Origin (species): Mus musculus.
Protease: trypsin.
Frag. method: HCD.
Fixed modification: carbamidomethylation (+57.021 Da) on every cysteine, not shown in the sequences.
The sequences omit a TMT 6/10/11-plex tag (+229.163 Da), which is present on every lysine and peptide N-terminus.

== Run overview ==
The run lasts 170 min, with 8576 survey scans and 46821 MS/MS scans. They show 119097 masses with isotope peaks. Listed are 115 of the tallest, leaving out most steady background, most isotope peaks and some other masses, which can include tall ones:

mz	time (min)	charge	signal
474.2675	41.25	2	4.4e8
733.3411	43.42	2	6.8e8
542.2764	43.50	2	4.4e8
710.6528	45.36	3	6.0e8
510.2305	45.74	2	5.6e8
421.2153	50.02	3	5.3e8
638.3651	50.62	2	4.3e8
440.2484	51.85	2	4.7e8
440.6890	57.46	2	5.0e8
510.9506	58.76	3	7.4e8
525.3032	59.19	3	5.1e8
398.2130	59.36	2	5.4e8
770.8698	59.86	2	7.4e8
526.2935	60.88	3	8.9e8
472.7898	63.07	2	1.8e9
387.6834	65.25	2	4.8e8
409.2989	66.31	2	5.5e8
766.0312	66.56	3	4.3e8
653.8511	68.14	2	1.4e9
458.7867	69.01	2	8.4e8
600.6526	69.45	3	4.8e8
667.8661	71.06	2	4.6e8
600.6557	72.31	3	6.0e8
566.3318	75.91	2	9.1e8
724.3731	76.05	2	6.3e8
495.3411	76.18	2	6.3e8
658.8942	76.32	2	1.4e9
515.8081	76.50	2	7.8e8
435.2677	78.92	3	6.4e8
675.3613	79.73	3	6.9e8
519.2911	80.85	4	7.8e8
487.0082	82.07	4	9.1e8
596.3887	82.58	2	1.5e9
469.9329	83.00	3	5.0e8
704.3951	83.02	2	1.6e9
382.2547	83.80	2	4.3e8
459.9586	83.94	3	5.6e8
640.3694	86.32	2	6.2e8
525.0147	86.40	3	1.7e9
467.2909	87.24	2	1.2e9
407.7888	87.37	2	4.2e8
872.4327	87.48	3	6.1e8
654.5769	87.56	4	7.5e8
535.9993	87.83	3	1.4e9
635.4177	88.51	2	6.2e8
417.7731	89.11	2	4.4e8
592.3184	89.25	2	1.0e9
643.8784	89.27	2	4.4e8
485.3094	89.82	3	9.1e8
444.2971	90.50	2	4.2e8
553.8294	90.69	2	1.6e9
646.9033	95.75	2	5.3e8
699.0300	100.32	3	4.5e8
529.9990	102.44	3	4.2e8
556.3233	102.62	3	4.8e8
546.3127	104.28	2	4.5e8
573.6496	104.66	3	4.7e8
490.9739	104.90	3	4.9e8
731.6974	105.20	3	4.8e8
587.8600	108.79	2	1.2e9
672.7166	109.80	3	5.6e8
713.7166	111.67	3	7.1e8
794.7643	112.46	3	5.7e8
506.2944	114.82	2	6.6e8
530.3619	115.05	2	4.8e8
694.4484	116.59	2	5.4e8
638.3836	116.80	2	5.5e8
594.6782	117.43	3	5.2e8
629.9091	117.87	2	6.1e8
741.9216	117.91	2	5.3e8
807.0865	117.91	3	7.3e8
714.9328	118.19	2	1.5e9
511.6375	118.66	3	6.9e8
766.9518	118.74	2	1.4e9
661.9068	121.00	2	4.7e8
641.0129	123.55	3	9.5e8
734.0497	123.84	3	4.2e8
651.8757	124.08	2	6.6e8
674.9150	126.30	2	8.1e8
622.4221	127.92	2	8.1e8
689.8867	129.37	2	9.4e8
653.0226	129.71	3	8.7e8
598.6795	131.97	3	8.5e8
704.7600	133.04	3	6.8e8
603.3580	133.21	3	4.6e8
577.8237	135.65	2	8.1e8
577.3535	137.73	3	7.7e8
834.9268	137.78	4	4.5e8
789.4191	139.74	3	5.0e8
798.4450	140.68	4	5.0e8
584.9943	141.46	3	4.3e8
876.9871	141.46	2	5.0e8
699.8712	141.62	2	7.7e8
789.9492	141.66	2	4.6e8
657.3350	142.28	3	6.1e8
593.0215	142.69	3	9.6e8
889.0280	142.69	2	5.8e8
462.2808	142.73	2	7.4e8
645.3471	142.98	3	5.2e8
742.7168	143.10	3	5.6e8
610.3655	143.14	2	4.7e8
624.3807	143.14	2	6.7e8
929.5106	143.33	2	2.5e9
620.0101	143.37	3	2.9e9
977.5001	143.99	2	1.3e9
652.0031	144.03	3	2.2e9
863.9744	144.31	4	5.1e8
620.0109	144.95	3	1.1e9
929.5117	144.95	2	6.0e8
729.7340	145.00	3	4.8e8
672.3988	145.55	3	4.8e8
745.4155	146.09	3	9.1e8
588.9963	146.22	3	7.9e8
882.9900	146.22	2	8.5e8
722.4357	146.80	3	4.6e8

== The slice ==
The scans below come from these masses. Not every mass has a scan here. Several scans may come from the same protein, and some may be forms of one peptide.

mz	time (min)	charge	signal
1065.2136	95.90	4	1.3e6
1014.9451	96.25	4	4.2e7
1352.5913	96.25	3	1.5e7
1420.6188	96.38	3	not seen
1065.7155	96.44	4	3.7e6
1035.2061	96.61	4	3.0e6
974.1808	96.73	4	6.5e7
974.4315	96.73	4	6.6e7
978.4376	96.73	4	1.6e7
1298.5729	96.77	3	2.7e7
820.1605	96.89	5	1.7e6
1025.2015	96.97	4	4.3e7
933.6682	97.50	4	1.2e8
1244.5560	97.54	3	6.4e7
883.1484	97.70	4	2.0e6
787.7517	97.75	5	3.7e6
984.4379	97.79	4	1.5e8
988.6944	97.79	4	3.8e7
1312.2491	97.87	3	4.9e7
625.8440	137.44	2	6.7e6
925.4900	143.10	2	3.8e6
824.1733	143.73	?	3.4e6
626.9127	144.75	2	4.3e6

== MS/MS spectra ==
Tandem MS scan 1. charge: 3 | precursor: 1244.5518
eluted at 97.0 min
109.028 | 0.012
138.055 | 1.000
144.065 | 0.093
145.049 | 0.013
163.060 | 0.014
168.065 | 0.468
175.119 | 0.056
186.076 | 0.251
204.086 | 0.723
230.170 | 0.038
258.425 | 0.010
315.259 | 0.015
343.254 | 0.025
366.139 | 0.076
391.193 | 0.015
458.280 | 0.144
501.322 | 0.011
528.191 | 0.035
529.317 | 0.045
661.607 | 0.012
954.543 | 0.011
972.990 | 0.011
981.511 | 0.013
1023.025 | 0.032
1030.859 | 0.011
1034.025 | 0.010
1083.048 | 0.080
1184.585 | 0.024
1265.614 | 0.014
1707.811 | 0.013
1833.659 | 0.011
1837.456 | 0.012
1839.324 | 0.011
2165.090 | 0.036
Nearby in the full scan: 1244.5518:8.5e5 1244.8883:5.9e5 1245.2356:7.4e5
Putative peptide: LDAPTNLQFVNETDR with an N-glycan of about 1769 Da, composition not settled, taking the precursor as the M+1 isotope peak
Estimated confidence: fairly high
Source protein: Fibronectin (Fn1, P11276)
Assigned peaks: 175.119 (y1), 391.193 (y3), 343.254 (b1), 458.280 (b2), 529.317 (b3), 954.543 (b7), 315.259 (a1), 501.322 (a3), 138.055 (HexNAc fragment oxonium), 144.065 (HexNAc fragment oxonium), 168.065 (HexNAc-2H2O oxonium), 186.076 (HexNAc-H2O oxonium), 204.086 (HexNAc oxonium), 366.139 (HexHexNAc oxonium), 528.191 (Hex2HexNAc oxonium), 981.511 (Y0^2), 1083.048 (Y1^2), 1184.585 (Y2^2), 1265.614 (Y3^2), 2165.090 (Y1), 230.170 (tag ion)

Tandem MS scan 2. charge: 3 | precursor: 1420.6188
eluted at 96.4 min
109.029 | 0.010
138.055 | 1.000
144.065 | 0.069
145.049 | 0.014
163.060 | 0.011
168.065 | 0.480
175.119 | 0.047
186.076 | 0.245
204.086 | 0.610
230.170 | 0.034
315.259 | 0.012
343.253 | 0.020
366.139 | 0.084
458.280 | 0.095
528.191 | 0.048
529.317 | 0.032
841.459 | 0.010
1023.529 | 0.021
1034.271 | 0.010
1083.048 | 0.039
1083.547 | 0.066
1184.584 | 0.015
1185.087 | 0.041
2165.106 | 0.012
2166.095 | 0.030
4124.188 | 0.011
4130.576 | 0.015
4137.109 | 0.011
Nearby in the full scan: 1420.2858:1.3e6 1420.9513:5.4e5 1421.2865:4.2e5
Putative peptide: LDAPTNLQFVNETDR with an N-glycan of about 2296 Da, composition not settled, taking the precursor as the M+2 isotope peak
Estimated confidence: fairly high
Source protein: Fibronectin (Fn1, P11276)
Assigned peaks: 175.119 (y1), 343.253 (b1), 458.280 (b2), 529.317 (b3), 841.459 (b6), 315.259 (a1), 138.055 (HexNAc fragment oxonium), 144.065 (HexNAc fragment oxonium), 168.065 (HexNAc-2H2O oxonium), 186.076 (HexNAc-H2O oxonium), 204.086 (HexNAc oxonium), 366.139 (HexHexNAc oxonium), 528.191 (Hex2HexNAc oxonium), 1083.048 (Y1^2), 1184.584 (Y2^2), 2165.106 (Y1), 230.170 (tag ion), 1083.547 (Y1^2+i), 1185.087 (Y2^2+i), 2166.095 (Y1+i)

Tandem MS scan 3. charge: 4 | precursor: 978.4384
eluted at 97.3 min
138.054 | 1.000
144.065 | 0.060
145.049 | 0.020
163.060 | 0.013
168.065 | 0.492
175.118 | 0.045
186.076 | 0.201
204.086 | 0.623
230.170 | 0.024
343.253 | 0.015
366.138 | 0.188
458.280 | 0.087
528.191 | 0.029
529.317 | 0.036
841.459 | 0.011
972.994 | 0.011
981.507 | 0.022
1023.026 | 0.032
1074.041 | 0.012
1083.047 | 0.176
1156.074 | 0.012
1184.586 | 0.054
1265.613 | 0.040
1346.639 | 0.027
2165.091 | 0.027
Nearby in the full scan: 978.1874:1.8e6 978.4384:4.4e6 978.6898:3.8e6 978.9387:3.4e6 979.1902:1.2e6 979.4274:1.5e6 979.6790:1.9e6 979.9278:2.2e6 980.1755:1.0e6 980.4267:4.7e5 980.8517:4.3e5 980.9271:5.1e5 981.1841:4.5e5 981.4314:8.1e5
Putative peptide: LDAPTNLQFVNETDR, glycosylated (about 1947 Da of glycan, composition uncertain), taking the precursor as the M+2 isotope peak
Estimated confidence: fairly high
Source protein: Fibronectin (Fn1, P11276)
Assigned peaks: 175.118 (y1), 343.253 (b1), 458.280 (b2), 529.317 (b3), 841.459 (b6), 138.054 (HexNAc fragment oxonium), 144.065 (HexNAc fragment oxonium), 168.065 (HexNAc-2H2O oxonium), 186.076 (HexNAc-H2O oxonium), 204.086 (HexNAc oxonium), 366.138 (HexHexNAc oxonium), 528.191 (Hex2HexNAc oxonium), 981.507 (Y0^2), 1083.047 (Y1^2), 1184.586 (Y2^2), 1265.613 (Y3^2), 1346.639 (Y4^2), 2165.091 (Y1), 230.170 (tag ion)

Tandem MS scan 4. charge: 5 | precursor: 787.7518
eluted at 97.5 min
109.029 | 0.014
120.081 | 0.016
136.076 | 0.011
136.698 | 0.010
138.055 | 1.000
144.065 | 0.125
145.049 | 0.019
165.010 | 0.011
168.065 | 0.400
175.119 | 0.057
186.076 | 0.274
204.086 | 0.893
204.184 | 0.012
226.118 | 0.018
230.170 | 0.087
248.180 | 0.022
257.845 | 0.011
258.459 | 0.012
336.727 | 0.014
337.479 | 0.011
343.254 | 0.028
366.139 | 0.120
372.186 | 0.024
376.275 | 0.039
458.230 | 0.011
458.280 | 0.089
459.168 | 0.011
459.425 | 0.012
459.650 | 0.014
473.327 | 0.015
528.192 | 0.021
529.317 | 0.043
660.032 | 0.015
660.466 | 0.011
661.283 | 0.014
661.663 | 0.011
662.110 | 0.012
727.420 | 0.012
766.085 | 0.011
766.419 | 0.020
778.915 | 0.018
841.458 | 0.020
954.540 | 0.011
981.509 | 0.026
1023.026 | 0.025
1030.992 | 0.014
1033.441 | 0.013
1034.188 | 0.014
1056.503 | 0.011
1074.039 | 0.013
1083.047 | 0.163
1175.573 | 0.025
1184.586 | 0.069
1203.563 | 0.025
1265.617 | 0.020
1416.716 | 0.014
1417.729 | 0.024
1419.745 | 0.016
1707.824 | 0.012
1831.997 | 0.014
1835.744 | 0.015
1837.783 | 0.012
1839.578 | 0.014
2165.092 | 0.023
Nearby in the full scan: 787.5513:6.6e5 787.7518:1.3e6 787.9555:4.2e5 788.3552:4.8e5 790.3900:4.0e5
Putative peptide: LDAPTNLQFVNETDR, glycosylated (about 1972 Da of glycan, composition uncertain), taking the precursor as the M+1 isotope peak
Estimated confidence: fairly high
Source protein: Fibronectin (Fn1, P11276)
Assigned peaks: 175.119 (y1), 343.254 (b1), 458.280 (b2), 529.317 (b3), 727.420 (b5), 841.458 (b6), 954.540 (b7), 138.055 (HexNAc fragment oxonium), 144.065 (HexNAc fragment oxonium), 168.065 (HexNAc-2H2O oxonium), 186.076 (HexNAc-H2O oxonium), 204.086 (HexNAc oxonium), 366.139 (HexHexNAc oxonium), 528.192 (Hex2HexNAc oxonium), 981.509 (Y0^2), 1083.047 (Y1^2), 1184.586 (Y2^2), 1265.617 (Y3^2), 2165.092 (Y1), 120.081 (Imm-F), 230.170 (tag ion)

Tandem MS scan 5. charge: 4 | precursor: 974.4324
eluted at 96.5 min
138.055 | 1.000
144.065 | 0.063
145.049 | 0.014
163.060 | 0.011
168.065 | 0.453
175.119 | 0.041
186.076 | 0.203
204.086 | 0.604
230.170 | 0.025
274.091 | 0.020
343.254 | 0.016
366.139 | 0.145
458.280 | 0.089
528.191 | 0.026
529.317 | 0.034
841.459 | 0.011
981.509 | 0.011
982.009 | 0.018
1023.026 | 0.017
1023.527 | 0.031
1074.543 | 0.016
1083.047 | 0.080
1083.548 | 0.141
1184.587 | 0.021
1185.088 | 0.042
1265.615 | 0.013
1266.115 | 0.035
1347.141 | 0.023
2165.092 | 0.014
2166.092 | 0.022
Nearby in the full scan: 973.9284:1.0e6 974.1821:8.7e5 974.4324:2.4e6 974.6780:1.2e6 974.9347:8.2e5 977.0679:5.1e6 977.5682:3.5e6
Putative peptide: LDAPTNLQFVNETDR carrying about 1931 Da of N-glycan of unsettled composition, taking the precursor as the M+2 isotope peak
Estimated confidence: fairly high
Source protein: Fibronectin (Fn1, P11276)
Assigned peaks: 175.119 (y1), 343.254 (b1), 458.280 (b2), 529.317 (b3), 841.459 (b6), 138.055 (HexNAc fragment oxonium), 144.065 (HexNAc fragment oxonium), 168.065 (HexNAc-2H2O oxonium), 186.076 (HexNAc-H2O oxonium), 204.086 (HexNAc oxonium), 366.139 (HexHexNAc oxonium), 528.191 (Hex2HexNAc oxonium), 981.509 (Y0^2), 1083.047 (Y1^2), 1184.587 (Y2^2), 1265.615 (Y3^2), 2165.092 (Y1), 230.170 (tag ion), 982.009 (Y0^2+i), 1083.548 (Y1^2+i), 1185.088 (Y2^2+i), 1266.115 (Y3^2+i), 2166.092 (Y1+i)

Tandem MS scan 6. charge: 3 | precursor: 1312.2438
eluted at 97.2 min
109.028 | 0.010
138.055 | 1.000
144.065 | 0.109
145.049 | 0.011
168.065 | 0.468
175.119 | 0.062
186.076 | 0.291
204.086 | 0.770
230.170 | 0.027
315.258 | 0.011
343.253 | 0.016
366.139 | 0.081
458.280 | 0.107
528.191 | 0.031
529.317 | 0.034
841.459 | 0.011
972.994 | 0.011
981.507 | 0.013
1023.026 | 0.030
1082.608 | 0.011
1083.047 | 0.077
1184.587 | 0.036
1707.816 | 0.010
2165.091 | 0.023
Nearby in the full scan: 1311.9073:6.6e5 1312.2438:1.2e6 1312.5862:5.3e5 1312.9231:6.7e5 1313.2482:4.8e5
Putative peptide: LDAPTNLQFVNETDR, glycosylated (about 1972 Da of glycan, composition uncertain), taking the precursor as the M+1 isotope peak
Estimated confidence: fairly high
Source protein: Fibronectin (Fn1, P11276)
Assigned peaks: 175.119 (y1), 343.253 (b1), 458.280 (b2), 529.317 (b3), 841.459 (b6), 1082.608 (b8), 315.258 (a1), 138.055 (HexNAc fragment oxonium), 144.065 (HexNAc fragment oxonium), 168.065 (HexNAc-2H2O oxonium), 186.076 (HexNAc-H2O oxonium), 204.086 (HexNAc oxonium), 366.139 (HexHexNAc oxonium), 528.191 (Hex2HexNAc oxonium), 981.507 (Y0^2), 1083.047 (Y1^2), 1184.587 (Y2^2), 2165.091 (Y1), 230.170 (tag ion)

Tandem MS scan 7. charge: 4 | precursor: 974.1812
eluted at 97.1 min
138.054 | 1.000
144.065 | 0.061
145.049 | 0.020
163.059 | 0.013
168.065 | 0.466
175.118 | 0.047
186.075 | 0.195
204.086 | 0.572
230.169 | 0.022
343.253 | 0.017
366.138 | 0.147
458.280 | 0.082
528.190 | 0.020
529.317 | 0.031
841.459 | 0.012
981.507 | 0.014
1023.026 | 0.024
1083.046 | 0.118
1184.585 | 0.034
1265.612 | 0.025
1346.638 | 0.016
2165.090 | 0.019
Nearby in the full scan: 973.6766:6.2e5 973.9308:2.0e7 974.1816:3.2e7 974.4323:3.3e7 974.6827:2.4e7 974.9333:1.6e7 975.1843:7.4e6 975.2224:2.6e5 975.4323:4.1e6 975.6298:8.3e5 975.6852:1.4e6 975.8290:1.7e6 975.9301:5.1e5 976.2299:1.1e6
Putative peptide: LDAPTNLQFVNETDR, glycosylated (about 1931 Da of glycan, composition uncertain), taking the precursor as the M+1 isotope peak
Estimated confidence: fairly high
Source protein: Fibronectin (Fn1, P11276)
Assigned peaks: 175.118 (y1), 343.253 (b1), 458.280 (b2), 529.317 (b3), 841.459 (b6), 138.054 (HexNAc fragment oxonium), 144.065 (HexNAc fragment oxonium), 168.065 (HexNAc-2H2O oxonium), 186.075 (HexNAc-H2O oxonium), 204.086 (HexNAc oxonium), 366.138 (HexHexNAc oxonium), 528.190 (Hex2HexNAc oxonium), 981.507 (Y0^2), 1083.046 (Y1^2), 1184.585 (Y2^2), 1265.612 (Y3^2), 1346.638 (Y4^2), 2165.090 (Y1), 230.169 (tag ion)

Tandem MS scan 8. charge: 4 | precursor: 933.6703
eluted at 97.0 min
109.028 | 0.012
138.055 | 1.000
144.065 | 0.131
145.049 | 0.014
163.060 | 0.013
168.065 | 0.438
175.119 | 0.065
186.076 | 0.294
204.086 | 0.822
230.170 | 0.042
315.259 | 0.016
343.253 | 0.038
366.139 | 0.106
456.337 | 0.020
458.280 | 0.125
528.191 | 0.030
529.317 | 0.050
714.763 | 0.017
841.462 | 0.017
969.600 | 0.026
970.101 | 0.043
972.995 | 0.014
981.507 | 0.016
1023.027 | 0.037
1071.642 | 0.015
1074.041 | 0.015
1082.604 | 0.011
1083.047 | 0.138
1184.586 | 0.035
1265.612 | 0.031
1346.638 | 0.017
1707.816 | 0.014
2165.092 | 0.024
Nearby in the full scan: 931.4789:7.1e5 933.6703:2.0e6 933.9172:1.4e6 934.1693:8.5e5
Putative peptide: LDAPTNLQFVNETDR plus an N-glycan near 1769 Da; its composition is open, taking the precursor as the M+1 isotope peak
Estimated confidence: fairly high
Source protein: Fibronectin (Fn1, P11276)
Assigned peaks: 175.119 (y1), 343.253 (b1), 458.280 (b2), 529.317 (b3), 841.462 (b6), 1082.604 (b8), 315.259 (a1), 138.055 (HexNAc fragment oxonium), 144.065 (HexNAc fragment oxonium), 168.065 (HexNAc-2H2O oxonium), 186.076 (HexNAc-H2O oxonium), 204.086 (HexNAc oxonium), 366.139 (HexHexNAc oxonium), 528.191 (Hex2HexNAc oxonium), 981.507 (Y0^2), 1083.047 (Y1^2), 1184.586 (Y2^2), 1265.612 (Y3^2), 1346.638 (Y4^2), 2165.092 (Y1), 230.170 (tag ion)

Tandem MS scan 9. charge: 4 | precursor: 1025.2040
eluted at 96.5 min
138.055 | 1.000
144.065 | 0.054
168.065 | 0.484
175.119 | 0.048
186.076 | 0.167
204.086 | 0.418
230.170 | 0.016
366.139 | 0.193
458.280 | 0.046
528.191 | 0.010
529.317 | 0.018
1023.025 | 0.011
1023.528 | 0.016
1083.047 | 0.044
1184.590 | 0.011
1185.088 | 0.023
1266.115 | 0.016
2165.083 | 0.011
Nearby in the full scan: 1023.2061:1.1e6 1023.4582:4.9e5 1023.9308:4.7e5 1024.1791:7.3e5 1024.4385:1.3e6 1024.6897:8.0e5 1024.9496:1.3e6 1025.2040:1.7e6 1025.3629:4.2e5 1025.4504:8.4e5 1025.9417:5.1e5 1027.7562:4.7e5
Putative peptide: LDAPTNLQFVNETDR plus an N-glycan near 2134 Da; its composition is open, taking the precursor as the M+2 isotope peak
Estimated confidence: fairly high
Source protein: Fibronectin (Fn1, P11276)
Assigned peaks: 175.119 (y1), 458.280 (b2), 529.317 (b3), 138.055 (HexNAc fragment oxonium), 144.065 (HexNAc fragment oxonium), 168.065 (HexNAc-2H2O oxonium), 186.076 (HexNAc-H2O oxonium), 204.086 (HexNAc oxonium), 366.139 (HexHexNAc oxonium), 528.191 (Hex2HexNAc oxonium), 1083.047 (Y1^2), 1184.590 (Y2^2), 2165.083 (Y1), 230.170 (tag ion), 1185.088 (Y2^2+i)

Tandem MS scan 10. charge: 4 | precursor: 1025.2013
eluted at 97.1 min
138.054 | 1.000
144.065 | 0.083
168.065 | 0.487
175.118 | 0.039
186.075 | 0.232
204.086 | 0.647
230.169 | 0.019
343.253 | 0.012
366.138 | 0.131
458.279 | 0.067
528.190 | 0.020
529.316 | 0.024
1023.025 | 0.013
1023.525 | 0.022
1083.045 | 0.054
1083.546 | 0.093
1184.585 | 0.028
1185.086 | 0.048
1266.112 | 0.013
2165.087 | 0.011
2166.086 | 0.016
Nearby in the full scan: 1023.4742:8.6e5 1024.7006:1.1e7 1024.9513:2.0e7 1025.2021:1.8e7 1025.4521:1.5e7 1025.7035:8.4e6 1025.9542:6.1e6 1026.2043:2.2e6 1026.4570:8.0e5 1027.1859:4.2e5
Putative peptide: LDAPTNLQFVNETDR with an N-glycan of about 2134 Da, composition not settled, taking the precursor as the M+2 isotope peak
Estimated confidence: fairly high
Source protein: Fibronectin (Fn1, P11276)
Assigned peaks: 175.118 (y1), 343.253 (b1), 458.279 (b2), 529.316 (b3), 138.054 (HexNAc fragment oxonium), 144.065 (HexNAc fragment oxonium), 168.065 (HexNAc-2H2O oxonium), 186.075 (HexNAc-H2O oxonium), 204.086 (HexNAc oxonium), 366.138 (HexHexNAc oxonium), 528.190 (Hex2HexNAc oxonium), 1083.045 (Y1^2), 1184.585 (Y2^2), 2165.087 (Y1), 230.169 (tag ion), 1083.546 (Y1^2+i), 1185.086 (Y2^2+i), 2166.086 (Y1+i)

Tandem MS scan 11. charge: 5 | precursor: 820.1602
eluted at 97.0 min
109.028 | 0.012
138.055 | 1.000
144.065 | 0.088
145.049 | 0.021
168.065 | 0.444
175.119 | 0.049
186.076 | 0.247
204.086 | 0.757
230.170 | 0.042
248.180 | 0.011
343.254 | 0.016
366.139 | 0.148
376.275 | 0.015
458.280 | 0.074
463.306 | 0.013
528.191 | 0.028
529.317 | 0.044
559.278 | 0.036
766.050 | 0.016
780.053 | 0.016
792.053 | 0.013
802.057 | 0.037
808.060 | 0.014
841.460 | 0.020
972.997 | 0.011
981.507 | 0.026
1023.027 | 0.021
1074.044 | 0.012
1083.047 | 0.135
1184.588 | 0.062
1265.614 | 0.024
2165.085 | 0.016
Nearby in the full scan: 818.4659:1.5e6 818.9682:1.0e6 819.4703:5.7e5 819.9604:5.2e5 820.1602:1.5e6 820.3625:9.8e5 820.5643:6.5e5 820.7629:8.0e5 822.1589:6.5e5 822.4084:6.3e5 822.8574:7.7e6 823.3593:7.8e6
Putative peptide: LDAPTNLQFVNETDR, glycosylated (about 2134 Da of glycan, composition uncertain), taking the precursor as the M+1 isotope peak
Estimated confidence: fairly high
Source protein: Fibronectin (Fn1, P11276)
Assigned peaks: 175.119 (y1), 343.254 (b1), 458.280 (b2), 529.317 (b3), 841.460 (b6), 138.055 (HexNAc fragment oxonium), 144.065 (HexNAc fragment oxonium), 168.065 (HexNAc-2H2O oxonium), 186.076 (HexNAc-H2O oxonium), 204.086 (HexNAc oxonium), 366.139 (HexHexNAc oxonium), 528.191 (Hex2HexNAc oxonium), 981.507 (Y0^2), 1083.047 (Y1^2), 1184.588 (Y2^2), 1265.614 (Y3^2), 2165.085 (Y1), 230.170 (tag ion)

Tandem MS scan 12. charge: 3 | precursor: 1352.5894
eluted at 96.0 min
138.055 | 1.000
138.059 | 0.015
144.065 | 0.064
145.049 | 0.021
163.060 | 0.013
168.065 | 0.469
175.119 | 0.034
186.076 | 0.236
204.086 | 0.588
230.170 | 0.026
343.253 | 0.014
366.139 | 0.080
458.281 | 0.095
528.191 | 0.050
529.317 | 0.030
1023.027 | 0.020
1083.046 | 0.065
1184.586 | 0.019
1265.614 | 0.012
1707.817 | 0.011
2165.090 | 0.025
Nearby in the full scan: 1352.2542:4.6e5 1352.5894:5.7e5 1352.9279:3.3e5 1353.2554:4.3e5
Putative peptide: LDAPTNLQFVNETDR, glycosylated (about 2093 Da of glycan, composition uncertain), taking the precursor as the M+1 isotope peak
Estimated confidence: fairly high
Source protein: Fibronectin (Fn1, P11276)
Assigned peaks: 175.119 (y1), 343.253 (b1), 458.281 (b2), 529.317 (b3), 138.055 (HexNAc fragment oxonium), 144.065 (HexNAc fragment oxonium), 168.065 (HexNAc-2H2O oxonium), 186.076 (HexNAc-H2O oxonium), 204.086 (HexNAc oxonium), 366.139 (HexHexNAc oxonium), 528.191 (Hex2HexNAc oxonium), 1083.046 (Y1^2), 1184.586 (Y2^2), 1265.614 (Y3^2), 2165.090 (Y1), 230.170 (tag ion)

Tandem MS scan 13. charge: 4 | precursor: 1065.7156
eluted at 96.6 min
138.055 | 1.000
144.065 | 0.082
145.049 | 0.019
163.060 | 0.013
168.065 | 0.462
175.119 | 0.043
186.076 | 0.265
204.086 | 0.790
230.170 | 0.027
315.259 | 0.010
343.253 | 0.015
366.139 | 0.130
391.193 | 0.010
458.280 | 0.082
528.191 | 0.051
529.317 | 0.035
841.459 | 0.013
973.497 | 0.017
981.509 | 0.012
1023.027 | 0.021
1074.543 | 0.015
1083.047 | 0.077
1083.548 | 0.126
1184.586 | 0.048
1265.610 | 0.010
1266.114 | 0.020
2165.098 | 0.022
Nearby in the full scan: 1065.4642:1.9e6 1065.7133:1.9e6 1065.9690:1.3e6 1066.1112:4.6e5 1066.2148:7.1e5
Putative peptide: LDAPTNLQFVNETDR with an N-glycan of about 2296 Da, composition not settled, taking the precursor as the M+2 isotope peak
Estimated confidence: fairly high
Source protein: Fibronectin (Fn1, P11276)
Assigned peaks: 175.119 (y1), 391.193 (y3), 343.253 (b1), 458.280 (b2), 529.317 (b3), 841.459 (b6), 315.259 (a1), 138.055 (HexNAc fragment oxonium), 144.065 (HexNAc fragment oxonium), 168.065 (HexNAc-2H2O oxonium), 186.076 (HexNAc-H2O oxonium), 204.086 (HexNAc oxonium), 366.139 (HexHexNAc oxonium), 528.191 (Hex2HexNAc oxonium), 981.509 (Y0^2), 1083.047 (Y1^2), 1184.586 (Y2^2), 1265.610 (Y3^2), 2165.098 (Y1), 230.170 (tag ion), 1083.548 (Y1^2+i), 1266.114 (Y3^2+i)

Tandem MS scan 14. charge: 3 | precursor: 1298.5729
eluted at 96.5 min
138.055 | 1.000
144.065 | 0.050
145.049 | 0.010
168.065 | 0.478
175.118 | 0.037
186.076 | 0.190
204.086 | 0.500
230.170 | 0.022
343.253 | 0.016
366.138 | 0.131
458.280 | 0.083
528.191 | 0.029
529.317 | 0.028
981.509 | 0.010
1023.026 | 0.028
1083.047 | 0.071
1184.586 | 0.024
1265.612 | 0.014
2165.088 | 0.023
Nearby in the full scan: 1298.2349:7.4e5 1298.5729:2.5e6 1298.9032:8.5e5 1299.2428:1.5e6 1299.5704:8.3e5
Putative peptide: LDAPTNLQFVNETDR with an N-glycan of about 1931 Da, composition not settled, taking the precursor as the M+1 isotope peak
Estimated confidence: fairly high
Source protein: Fibronectin (Fn1, P11276)
Assigned peaks: 175.118 (y1), 343.253 (b1), 458.280 (b2), 529.317 (b3), 138.055 (HexNAc fragment oxonium), 144.065 (HexNAc fragment oxonium), 168.065 (HexNAc-2H2O oxonium), 186.076 (HexNAc-H2O oxonium), 204.086 (HexNAc oxonium), 366.138 (HexHexNAc oxonium), 528.191 (Hex2HexNAc oxonium), 981.509 (Y0^2), 1083.047 (Y1^2), 1184.586 (Y2^2), 1265.612 (Y3^2), 2165.088 (Y1), 230.170 (tag ion)

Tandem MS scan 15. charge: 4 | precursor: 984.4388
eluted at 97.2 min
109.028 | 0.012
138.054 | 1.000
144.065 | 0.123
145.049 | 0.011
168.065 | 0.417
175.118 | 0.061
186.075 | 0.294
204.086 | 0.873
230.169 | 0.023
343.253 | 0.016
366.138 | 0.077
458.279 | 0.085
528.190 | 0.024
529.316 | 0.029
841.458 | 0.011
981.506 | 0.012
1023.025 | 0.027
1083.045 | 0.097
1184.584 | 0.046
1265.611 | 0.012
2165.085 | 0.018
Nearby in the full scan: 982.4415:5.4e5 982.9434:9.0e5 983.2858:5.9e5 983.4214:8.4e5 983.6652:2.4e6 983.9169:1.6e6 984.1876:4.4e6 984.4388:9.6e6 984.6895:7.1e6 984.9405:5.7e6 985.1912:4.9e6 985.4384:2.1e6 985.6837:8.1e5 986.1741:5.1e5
Putative peptide: LDAPTNLQFVNETDR, glycosylated (about 1972 Da of glycan, composition uncertain), taking the precursor as the M+1 isotope peak
Estimated confidence: fairly high
Source protein: Fibronectin (Fn1, P11276)
Assigned peaks: 175.118 (y1), 343.253 (b1), 458.279 (b2), 529.316 (b3), 841.458 (b6), 138.054 (HexNAc fragment oxonium), 144.065 (HexNAc fragment oxonium), 168.065 (HexNAc-2H2O oxonium), 186.075 (HexNAc-H2O oxonium), 204.086 (HexNAc oxonium), 366.138 (HexHexNAc oxonium), 528.190 (Hex2HexNAc oxonium), 981.506 (Y0^2), 1083.045 (Y1^2), 1184.584 (Y2^2), 1265.611 (Y3^2), 2165.085 (Y1), 230.169 (tag ion)

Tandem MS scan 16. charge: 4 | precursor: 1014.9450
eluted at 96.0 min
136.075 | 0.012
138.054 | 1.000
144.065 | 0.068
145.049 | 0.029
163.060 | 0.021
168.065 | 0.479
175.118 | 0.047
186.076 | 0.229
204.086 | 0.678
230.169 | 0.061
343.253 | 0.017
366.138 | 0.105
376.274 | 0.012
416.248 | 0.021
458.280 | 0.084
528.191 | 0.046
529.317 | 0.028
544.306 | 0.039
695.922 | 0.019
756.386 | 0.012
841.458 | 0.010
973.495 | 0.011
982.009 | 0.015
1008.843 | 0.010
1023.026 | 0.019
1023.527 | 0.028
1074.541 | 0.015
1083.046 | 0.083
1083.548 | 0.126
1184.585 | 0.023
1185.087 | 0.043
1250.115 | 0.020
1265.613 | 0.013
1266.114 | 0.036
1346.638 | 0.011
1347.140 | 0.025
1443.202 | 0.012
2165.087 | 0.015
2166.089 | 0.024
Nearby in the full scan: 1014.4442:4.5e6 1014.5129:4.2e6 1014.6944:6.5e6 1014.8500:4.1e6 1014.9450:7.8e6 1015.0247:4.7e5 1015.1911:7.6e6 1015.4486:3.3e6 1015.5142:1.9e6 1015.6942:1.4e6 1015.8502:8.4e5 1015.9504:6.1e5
Putative peptide: LDAPTNLQFVNETDR plus an N-glycan near 2093 Da; its composition is open, taking the precursor as the M+2 isotope peak
Estimated confidence: fairly high
Source protein: Fibronectin (Fn1, P11276)
Assigned peaks: 175.118 (y1), 343.253 (b1), 458.280 (b2), 529.317 (b3), 841.458 (b6), 138.054 (HexNAc fragment oxonium), 144.065 (HexNAc fragment oxonium), 168.065 (HexNAc-2H2O oxonium), 186.076 (HexNAc-H2O oxonium), 204.086 (HexNAc oxonium), 366.138 (HexHexNAc oxonium), 528.191 (Hex2HexNAc oxonium), 1083.046 (Y1^2), 1184.585 (Y2^2), 1265.613 (Y3^2), 1346.638 (Y4^2), 2165.087 (Y1), 230.169 (tag ion), 1083.548 (Y1^2+i), 1185.087 (Y2^2+i), 1266.114 (Y3^2+i), 1347.140 (Y4^2+i), 2166.089 (Y1+i)

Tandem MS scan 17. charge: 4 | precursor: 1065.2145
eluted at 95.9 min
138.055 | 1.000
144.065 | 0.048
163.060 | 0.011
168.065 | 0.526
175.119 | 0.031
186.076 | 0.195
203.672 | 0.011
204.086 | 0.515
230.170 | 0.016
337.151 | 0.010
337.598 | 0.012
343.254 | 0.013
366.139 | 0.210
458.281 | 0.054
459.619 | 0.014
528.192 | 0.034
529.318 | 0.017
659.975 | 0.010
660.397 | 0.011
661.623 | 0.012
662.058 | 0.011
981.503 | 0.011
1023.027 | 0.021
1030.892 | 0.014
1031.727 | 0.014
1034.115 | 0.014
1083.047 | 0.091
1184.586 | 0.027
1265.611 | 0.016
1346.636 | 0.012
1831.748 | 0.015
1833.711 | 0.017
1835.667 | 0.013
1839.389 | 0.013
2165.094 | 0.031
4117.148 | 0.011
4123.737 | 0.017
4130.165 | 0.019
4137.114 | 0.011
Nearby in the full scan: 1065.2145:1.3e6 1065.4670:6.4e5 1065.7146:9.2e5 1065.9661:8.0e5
Putative peptide: LDAPTNLQFVNETDR plus an N-glycan near 2296 Da; its composition is open
Estimated confidence: fairly high
Source protein: Fibronectin (Fn1, P11276)
Assigned peaks: 175.119 (y1), 343.254 (b1), 458.281 (b2), 529.318 (b3), 138.055 (HexNAc fragment oxonium), 144.065 (HexNAc fragment oxonium), 168.065 (HexNAc-2H2O oxonium), 186.076 (HexNAc-H2O oxonium), 204.086 (HexNAc oxonium), 366.139 (HexHexNAc oxonium), 528.192 (Hex2HexNAc oxonium), 981.503 (Y0^2), 1083.047 (Y1^2), 1184.586 (Y2^2), 1265.611 (Y3^2), 1346.636 (Y4^2), 2165.094 (Y1), 230.170 (tag ion)

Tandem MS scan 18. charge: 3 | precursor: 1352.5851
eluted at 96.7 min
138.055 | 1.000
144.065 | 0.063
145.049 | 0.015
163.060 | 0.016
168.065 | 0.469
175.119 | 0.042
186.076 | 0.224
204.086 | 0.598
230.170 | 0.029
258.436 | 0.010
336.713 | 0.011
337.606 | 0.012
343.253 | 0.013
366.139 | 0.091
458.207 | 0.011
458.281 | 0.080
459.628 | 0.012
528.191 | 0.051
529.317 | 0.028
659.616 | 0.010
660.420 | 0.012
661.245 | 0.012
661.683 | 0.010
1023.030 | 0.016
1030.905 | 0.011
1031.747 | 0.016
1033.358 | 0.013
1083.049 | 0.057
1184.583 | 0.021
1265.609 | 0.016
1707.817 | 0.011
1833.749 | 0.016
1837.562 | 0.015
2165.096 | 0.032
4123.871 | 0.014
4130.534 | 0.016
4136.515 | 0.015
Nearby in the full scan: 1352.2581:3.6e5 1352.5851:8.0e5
Putative peptide: LDAPTNLQFVNETDR carrying about 2093 Da of N-glycan of unsettled composition, taking the precursor as the M+1 isotope peak
Estimated confidence: fairly high
Source protein: Fibronectin (Fn1, P11276)
Assigned peaks: 175.119 (y1), 343.253 (b1), 458.281 (b2), 529.317 (b3), 138.055 (HexNAc fragment oxonium), 144.065 (HexNAc fragment oxonium), 168.065 (HexNAc-2H2O oxonium), 186.076 (HexNAc-H2O oxonium), 204.086 (HexNAc oxonium), 366.139 (HexHexNAc oxonium), 528.191 (Hex2HexNAc oxonium), 1083.049 (Y1^2), 1184.583 (Y2^2), 1265.609 (Y3^2), 2165.096 (Y1), 230.170 (tag ion)

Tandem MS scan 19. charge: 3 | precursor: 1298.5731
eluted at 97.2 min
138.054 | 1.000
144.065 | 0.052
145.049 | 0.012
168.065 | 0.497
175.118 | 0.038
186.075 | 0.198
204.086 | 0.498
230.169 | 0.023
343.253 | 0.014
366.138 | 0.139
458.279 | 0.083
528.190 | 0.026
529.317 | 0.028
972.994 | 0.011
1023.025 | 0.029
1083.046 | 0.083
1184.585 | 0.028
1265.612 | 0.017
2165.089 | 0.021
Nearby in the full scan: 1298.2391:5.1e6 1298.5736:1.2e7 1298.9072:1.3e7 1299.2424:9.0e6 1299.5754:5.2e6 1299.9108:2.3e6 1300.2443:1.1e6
Putative peptide: LDAPTNLQFVNETDR with an N-glycan of about 1931 Da, composition not settled, taking the precursor as the M+1 isotope peak
Estimated confidence: fairly high
Source protein: Fibronectin (Fn1, P11276)
Assigned peaks: 175.118 (y1), 343.253 (b1), 458.279 (b2), 529.317 (b3), 138.054 (HexNAc fragment oxonium), 144.065 (HexNAc fragment oxonium), 168.065 (HexNAc-2H2O oxonium), 186.075 (HexNAc-H2O oxonium), 204.086 (HexNAc oxonium), 366.138 (HexHexNAc oxonium), 528.190 (Hex2HexNAc oxonium), 1083.046 (Y1^2), 1184.585 (Y2^2), 1265.612 (Y3^2), 2165.089 (Y1), 230.169 (tag ion)

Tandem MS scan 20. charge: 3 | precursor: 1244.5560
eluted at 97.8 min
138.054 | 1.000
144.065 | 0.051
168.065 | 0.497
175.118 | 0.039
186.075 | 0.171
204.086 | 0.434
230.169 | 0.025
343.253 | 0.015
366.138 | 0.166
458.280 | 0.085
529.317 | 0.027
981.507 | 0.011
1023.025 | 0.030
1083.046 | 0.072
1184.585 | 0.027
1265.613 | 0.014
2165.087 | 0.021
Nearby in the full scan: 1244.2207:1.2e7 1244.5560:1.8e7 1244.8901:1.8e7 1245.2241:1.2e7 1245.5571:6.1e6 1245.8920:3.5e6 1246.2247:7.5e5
Putative peptide: LDAPTNLQFVNETDR with an N-glycan of about 1769 Da, composition not settled, taking the precursor as the M+1 isotope peak
Estimated confidence: fairly high
Source protein: Fibronectin (Fn1, P11276)
Assigned peaks: 175.118 (y1), 343.253 (b1), 458.280 (b2), 529.317 (b3), 138.054 (HexNAc fragment oxonium), 144.065 (HexNAc fragment oxonium), 168.065 (HexNAc-2H2O oxonium), 186.075 (HexNAc-H2O oxonium), 204.086 (HexNAc oxonium), 366.138 (HexHexNAc oxonium), 981.507 (Y0^2), 1083.046 (Y1^2), 1184.585 (Y2^2), 1265.613 (Y3^2), 2165.087 (Y1), 230.169 (tag ion)

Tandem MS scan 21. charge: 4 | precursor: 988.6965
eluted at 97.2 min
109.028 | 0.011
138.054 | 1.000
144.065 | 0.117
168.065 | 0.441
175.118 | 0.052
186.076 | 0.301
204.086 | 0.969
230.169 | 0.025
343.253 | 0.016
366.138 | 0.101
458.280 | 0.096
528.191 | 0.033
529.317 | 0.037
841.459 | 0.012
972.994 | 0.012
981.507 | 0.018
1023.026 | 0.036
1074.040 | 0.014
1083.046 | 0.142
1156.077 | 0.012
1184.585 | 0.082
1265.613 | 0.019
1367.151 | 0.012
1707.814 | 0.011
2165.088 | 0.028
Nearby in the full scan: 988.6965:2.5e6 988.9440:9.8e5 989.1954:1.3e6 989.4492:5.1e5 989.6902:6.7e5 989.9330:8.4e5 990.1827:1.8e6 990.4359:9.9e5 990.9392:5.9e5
Putative peptide: LDAPTNLQFVNETDR, glycosylated (about 1988 Da of glycan, composition uncertain), taking the precursor as the M+2 isotope peak
Estimated confidence: fairly high
Source protein: Fibronectin (Fn1, P11276)
Assigned peaks: 175.118 (y1), 343.253 (b1), 458.280 (b2), 529.317 (b3), 841.459 (b6), 138.054 (HexNAc fragment oxonium), 144.065 (HexNAc fragment oxonium), 168.065 (HexNAc-2H2O oxonium), 186.076 (HexNAc-H2O oxonium), 204.086 (HexNAc oxonium), 366.138 (HexHexNAc oxonium), 528.191 (Hex2HexNAc oxonium), 981.507 (Y0^2), 1083.046 (Y1^2), 1184.585 (Y2^2), 1265.613 (Y3^2), 2165.088 (Y1), 230.169 (tag ion)

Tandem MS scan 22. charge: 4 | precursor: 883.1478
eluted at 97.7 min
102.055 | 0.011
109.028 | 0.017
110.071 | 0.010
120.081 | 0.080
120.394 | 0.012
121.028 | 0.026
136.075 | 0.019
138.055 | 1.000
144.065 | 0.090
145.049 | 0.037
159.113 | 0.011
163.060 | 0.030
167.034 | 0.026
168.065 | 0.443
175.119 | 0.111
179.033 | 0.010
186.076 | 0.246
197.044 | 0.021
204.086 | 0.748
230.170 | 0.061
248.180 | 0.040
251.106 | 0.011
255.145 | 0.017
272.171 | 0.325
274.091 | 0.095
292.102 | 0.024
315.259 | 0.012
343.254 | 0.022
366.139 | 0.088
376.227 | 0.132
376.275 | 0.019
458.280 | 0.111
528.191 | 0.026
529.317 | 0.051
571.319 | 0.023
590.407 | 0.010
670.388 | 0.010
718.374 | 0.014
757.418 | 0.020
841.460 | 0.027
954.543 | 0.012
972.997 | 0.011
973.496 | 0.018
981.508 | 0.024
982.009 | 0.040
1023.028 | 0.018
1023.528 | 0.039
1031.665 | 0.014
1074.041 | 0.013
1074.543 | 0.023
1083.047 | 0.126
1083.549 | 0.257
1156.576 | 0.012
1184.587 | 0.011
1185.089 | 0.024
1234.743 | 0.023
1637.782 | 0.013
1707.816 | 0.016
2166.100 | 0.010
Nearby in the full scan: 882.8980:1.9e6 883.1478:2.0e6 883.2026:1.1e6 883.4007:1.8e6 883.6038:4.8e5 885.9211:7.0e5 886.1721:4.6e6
Putative peptide: LDAPTNLQFVNETDR carrying about 1566 Da of N-glycan of unsettled composition, taking the precursor as the M+2 isotope peak
Estimated confidence: fairly high
Source protein: Fibronectin (Fn1, P11276)
Assigned peaks: 175.119 (y1), 343.254 (b1), 458.280 (b2), 529.317 (b3), 841.460 (b6), 954.543 (b7), 315.259 (a1), 138.055 (HexNAc fragment oxonium), 144.065 (HexNAc fragment oxonium), 168.065 (HexNAc-2H2O oxonium), 186.076 (HexNAc-H2O oxonium), 204.086 (HexNAc oxonium), 366.139 (HexHexNAc oxonium), 528.191 (Hex2HexNAc oxonium), 981.508 (Y0^2), 1083.047 (Y1^2), 1184.587 (Y2^2), 102.055 (Imm-E), 120.081 (Imm-F), 230.170 (tag ion), 982.009 (Y0^2+i), 1083.549 (Y1^2+i), 1185.089 (Y2^2+i)

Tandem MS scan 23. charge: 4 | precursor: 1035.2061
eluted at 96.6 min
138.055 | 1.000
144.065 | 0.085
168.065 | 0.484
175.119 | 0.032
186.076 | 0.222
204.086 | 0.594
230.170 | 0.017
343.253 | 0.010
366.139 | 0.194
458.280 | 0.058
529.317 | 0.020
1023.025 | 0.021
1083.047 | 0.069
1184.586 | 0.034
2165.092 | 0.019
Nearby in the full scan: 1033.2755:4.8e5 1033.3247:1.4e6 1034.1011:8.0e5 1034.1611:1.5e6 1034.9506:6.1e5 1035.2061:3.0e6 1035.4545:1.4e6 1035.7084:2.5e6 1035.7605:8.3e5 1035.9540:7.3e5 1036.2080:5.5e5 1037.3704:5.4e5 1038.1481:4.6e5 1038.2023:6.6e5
Putative peptide: LDAPTNLQFVNETDR carrying about 2175 Da of N-glycan of unsettled composition, taking the precursor as the M+1 isotope peak
Estimated confidence: fairly high
Source protein: Fibronectin (Fn1, P11276)
Assigned peaks: 175.119 (y1), 343.253 (b1), 458.280 (b2), 529.317 (b3), 138.055 (HexNAc fragment oxonium), 144.065 (HexNAc fragment oxonium), 168.065 (HexNAc-2H2O oxonium), 186.076 (HexNAc-H2O oxonium), 204.086 (HexNAc oxonium), 366.139 (HexHexNAc oxonium), 1083.047 (Y1^2), 1184.586 (Y2^2), 2165.092 (Y1), 230.170 (tag ion)

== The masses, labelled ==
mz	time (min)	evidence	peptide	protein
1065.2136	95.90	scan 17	LDAPTNLQFVNETDR carrying about 2296 Da of N-glycan of unsettled composition	Fn1
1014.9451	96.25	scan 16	LDAPTNLQFVNETDR, glycosylated (about 2093 Da of glycan, composition uncertain), taking the precursor as the M+2 isotope peak	Fn1
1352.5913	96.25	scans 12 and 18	LDAPTNLQFVNETDR, glycosylated (about 2093 Da of glycan, composition uncertain), taking the precursor as the M+1 isotope peak	Fn1
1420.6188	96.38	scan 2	LDAPTNLQFVNETDR carrying about 2296 Da of N-glycan of unsettled composition, taking the precursor as the M+2 isotope peak	Fn1
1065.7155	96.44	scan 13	LDAPTNLQFVNETDR plus an N-glycan near 2296 Da; its composition is open, taking the precursor as the M+2 isotope peak	Fn1
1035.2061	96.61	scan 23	LDAPTNLQFVNETDR with an N-glycan of about 2175 Da, composition not settled, taking the precursor as the M+1 isotope peak	Fn1
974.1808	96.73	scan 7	LDAPTNLQFVNETDR with an N-glycan of about 1931 Da, composition not settled, taking the precursor as the M+1 isotope peak	Fn1
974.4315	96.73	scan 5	LDAPTNLQFVNETDR carrying about 1931 Da of N-glycan of unsettled composition, taking the precursor as the M+2 isotope peak	Fn1
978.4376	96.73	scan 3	LDAPTNLQFVNETDR plus an N-glycan near 1947 Da; its composition is open, taking the precursor as the M+2 isotope peak	Fn1
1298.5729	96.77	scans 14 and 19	LDAPTNLQFVNETDR, glycosylated (about 1931 Da of glycan, composition uncertain), taking the precursor as the M+1 isotope peak	Fn1
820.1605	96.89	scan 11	LDAPTNLQFVNETDR, glycosylated (about 2134 Da of glycan, composition uncertain), taking the precursor as the M+1 isotope peak	Fn1
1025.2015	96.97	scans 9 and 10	LDAPTNLQFVNETDR plus an N-glycan near 2134 Da; its composition is open, taking the precursor as the M+2 isotope peak	Fn1
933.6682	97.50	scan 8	LDAPTNLQFVNETDR carrying about 1769 Da of N-glycan of unsettled composition, taking the precursor as the M+1 isotope peak	Fn1
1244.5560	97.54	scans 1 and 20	LDAPTNLQFVNETDR carrying about 1769 Da of N-glycan of unsettled composition, taking the precursor as the M+1 isotope peak	Fn1
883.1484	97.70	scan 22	LDAPTNLQFVNETDR, glycosylated (about 1566 Da of glycan, composition uncertain), taking the precursor as the M+2 isotope peak	Fn1
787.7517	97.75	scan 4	LDAPTNLQFVNETDR, glycosylated (about 1972 Da of glycan, composition uncertain), taking the precursor as the M+1 isotope peak	Fn1
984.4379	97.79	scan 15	LDAPTNLQFVNETDR with an N-glycan of about 1972 Da, composition not settled, taking the precursor as the M+1 isotope peak	Fn1
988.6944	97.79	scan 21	LDAPTNLQFVNETDR, glycosylated (about 1988 Da of glycan, composition uncertain), taking the precursor as the M+2 isotope peak	Fn1
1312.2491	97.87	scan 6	LDAPTNLQFVNETDR carrying about 1972 Da of N-glycan of unsettled composition, taking the precursor as the M+1 isotope peak	Fn1
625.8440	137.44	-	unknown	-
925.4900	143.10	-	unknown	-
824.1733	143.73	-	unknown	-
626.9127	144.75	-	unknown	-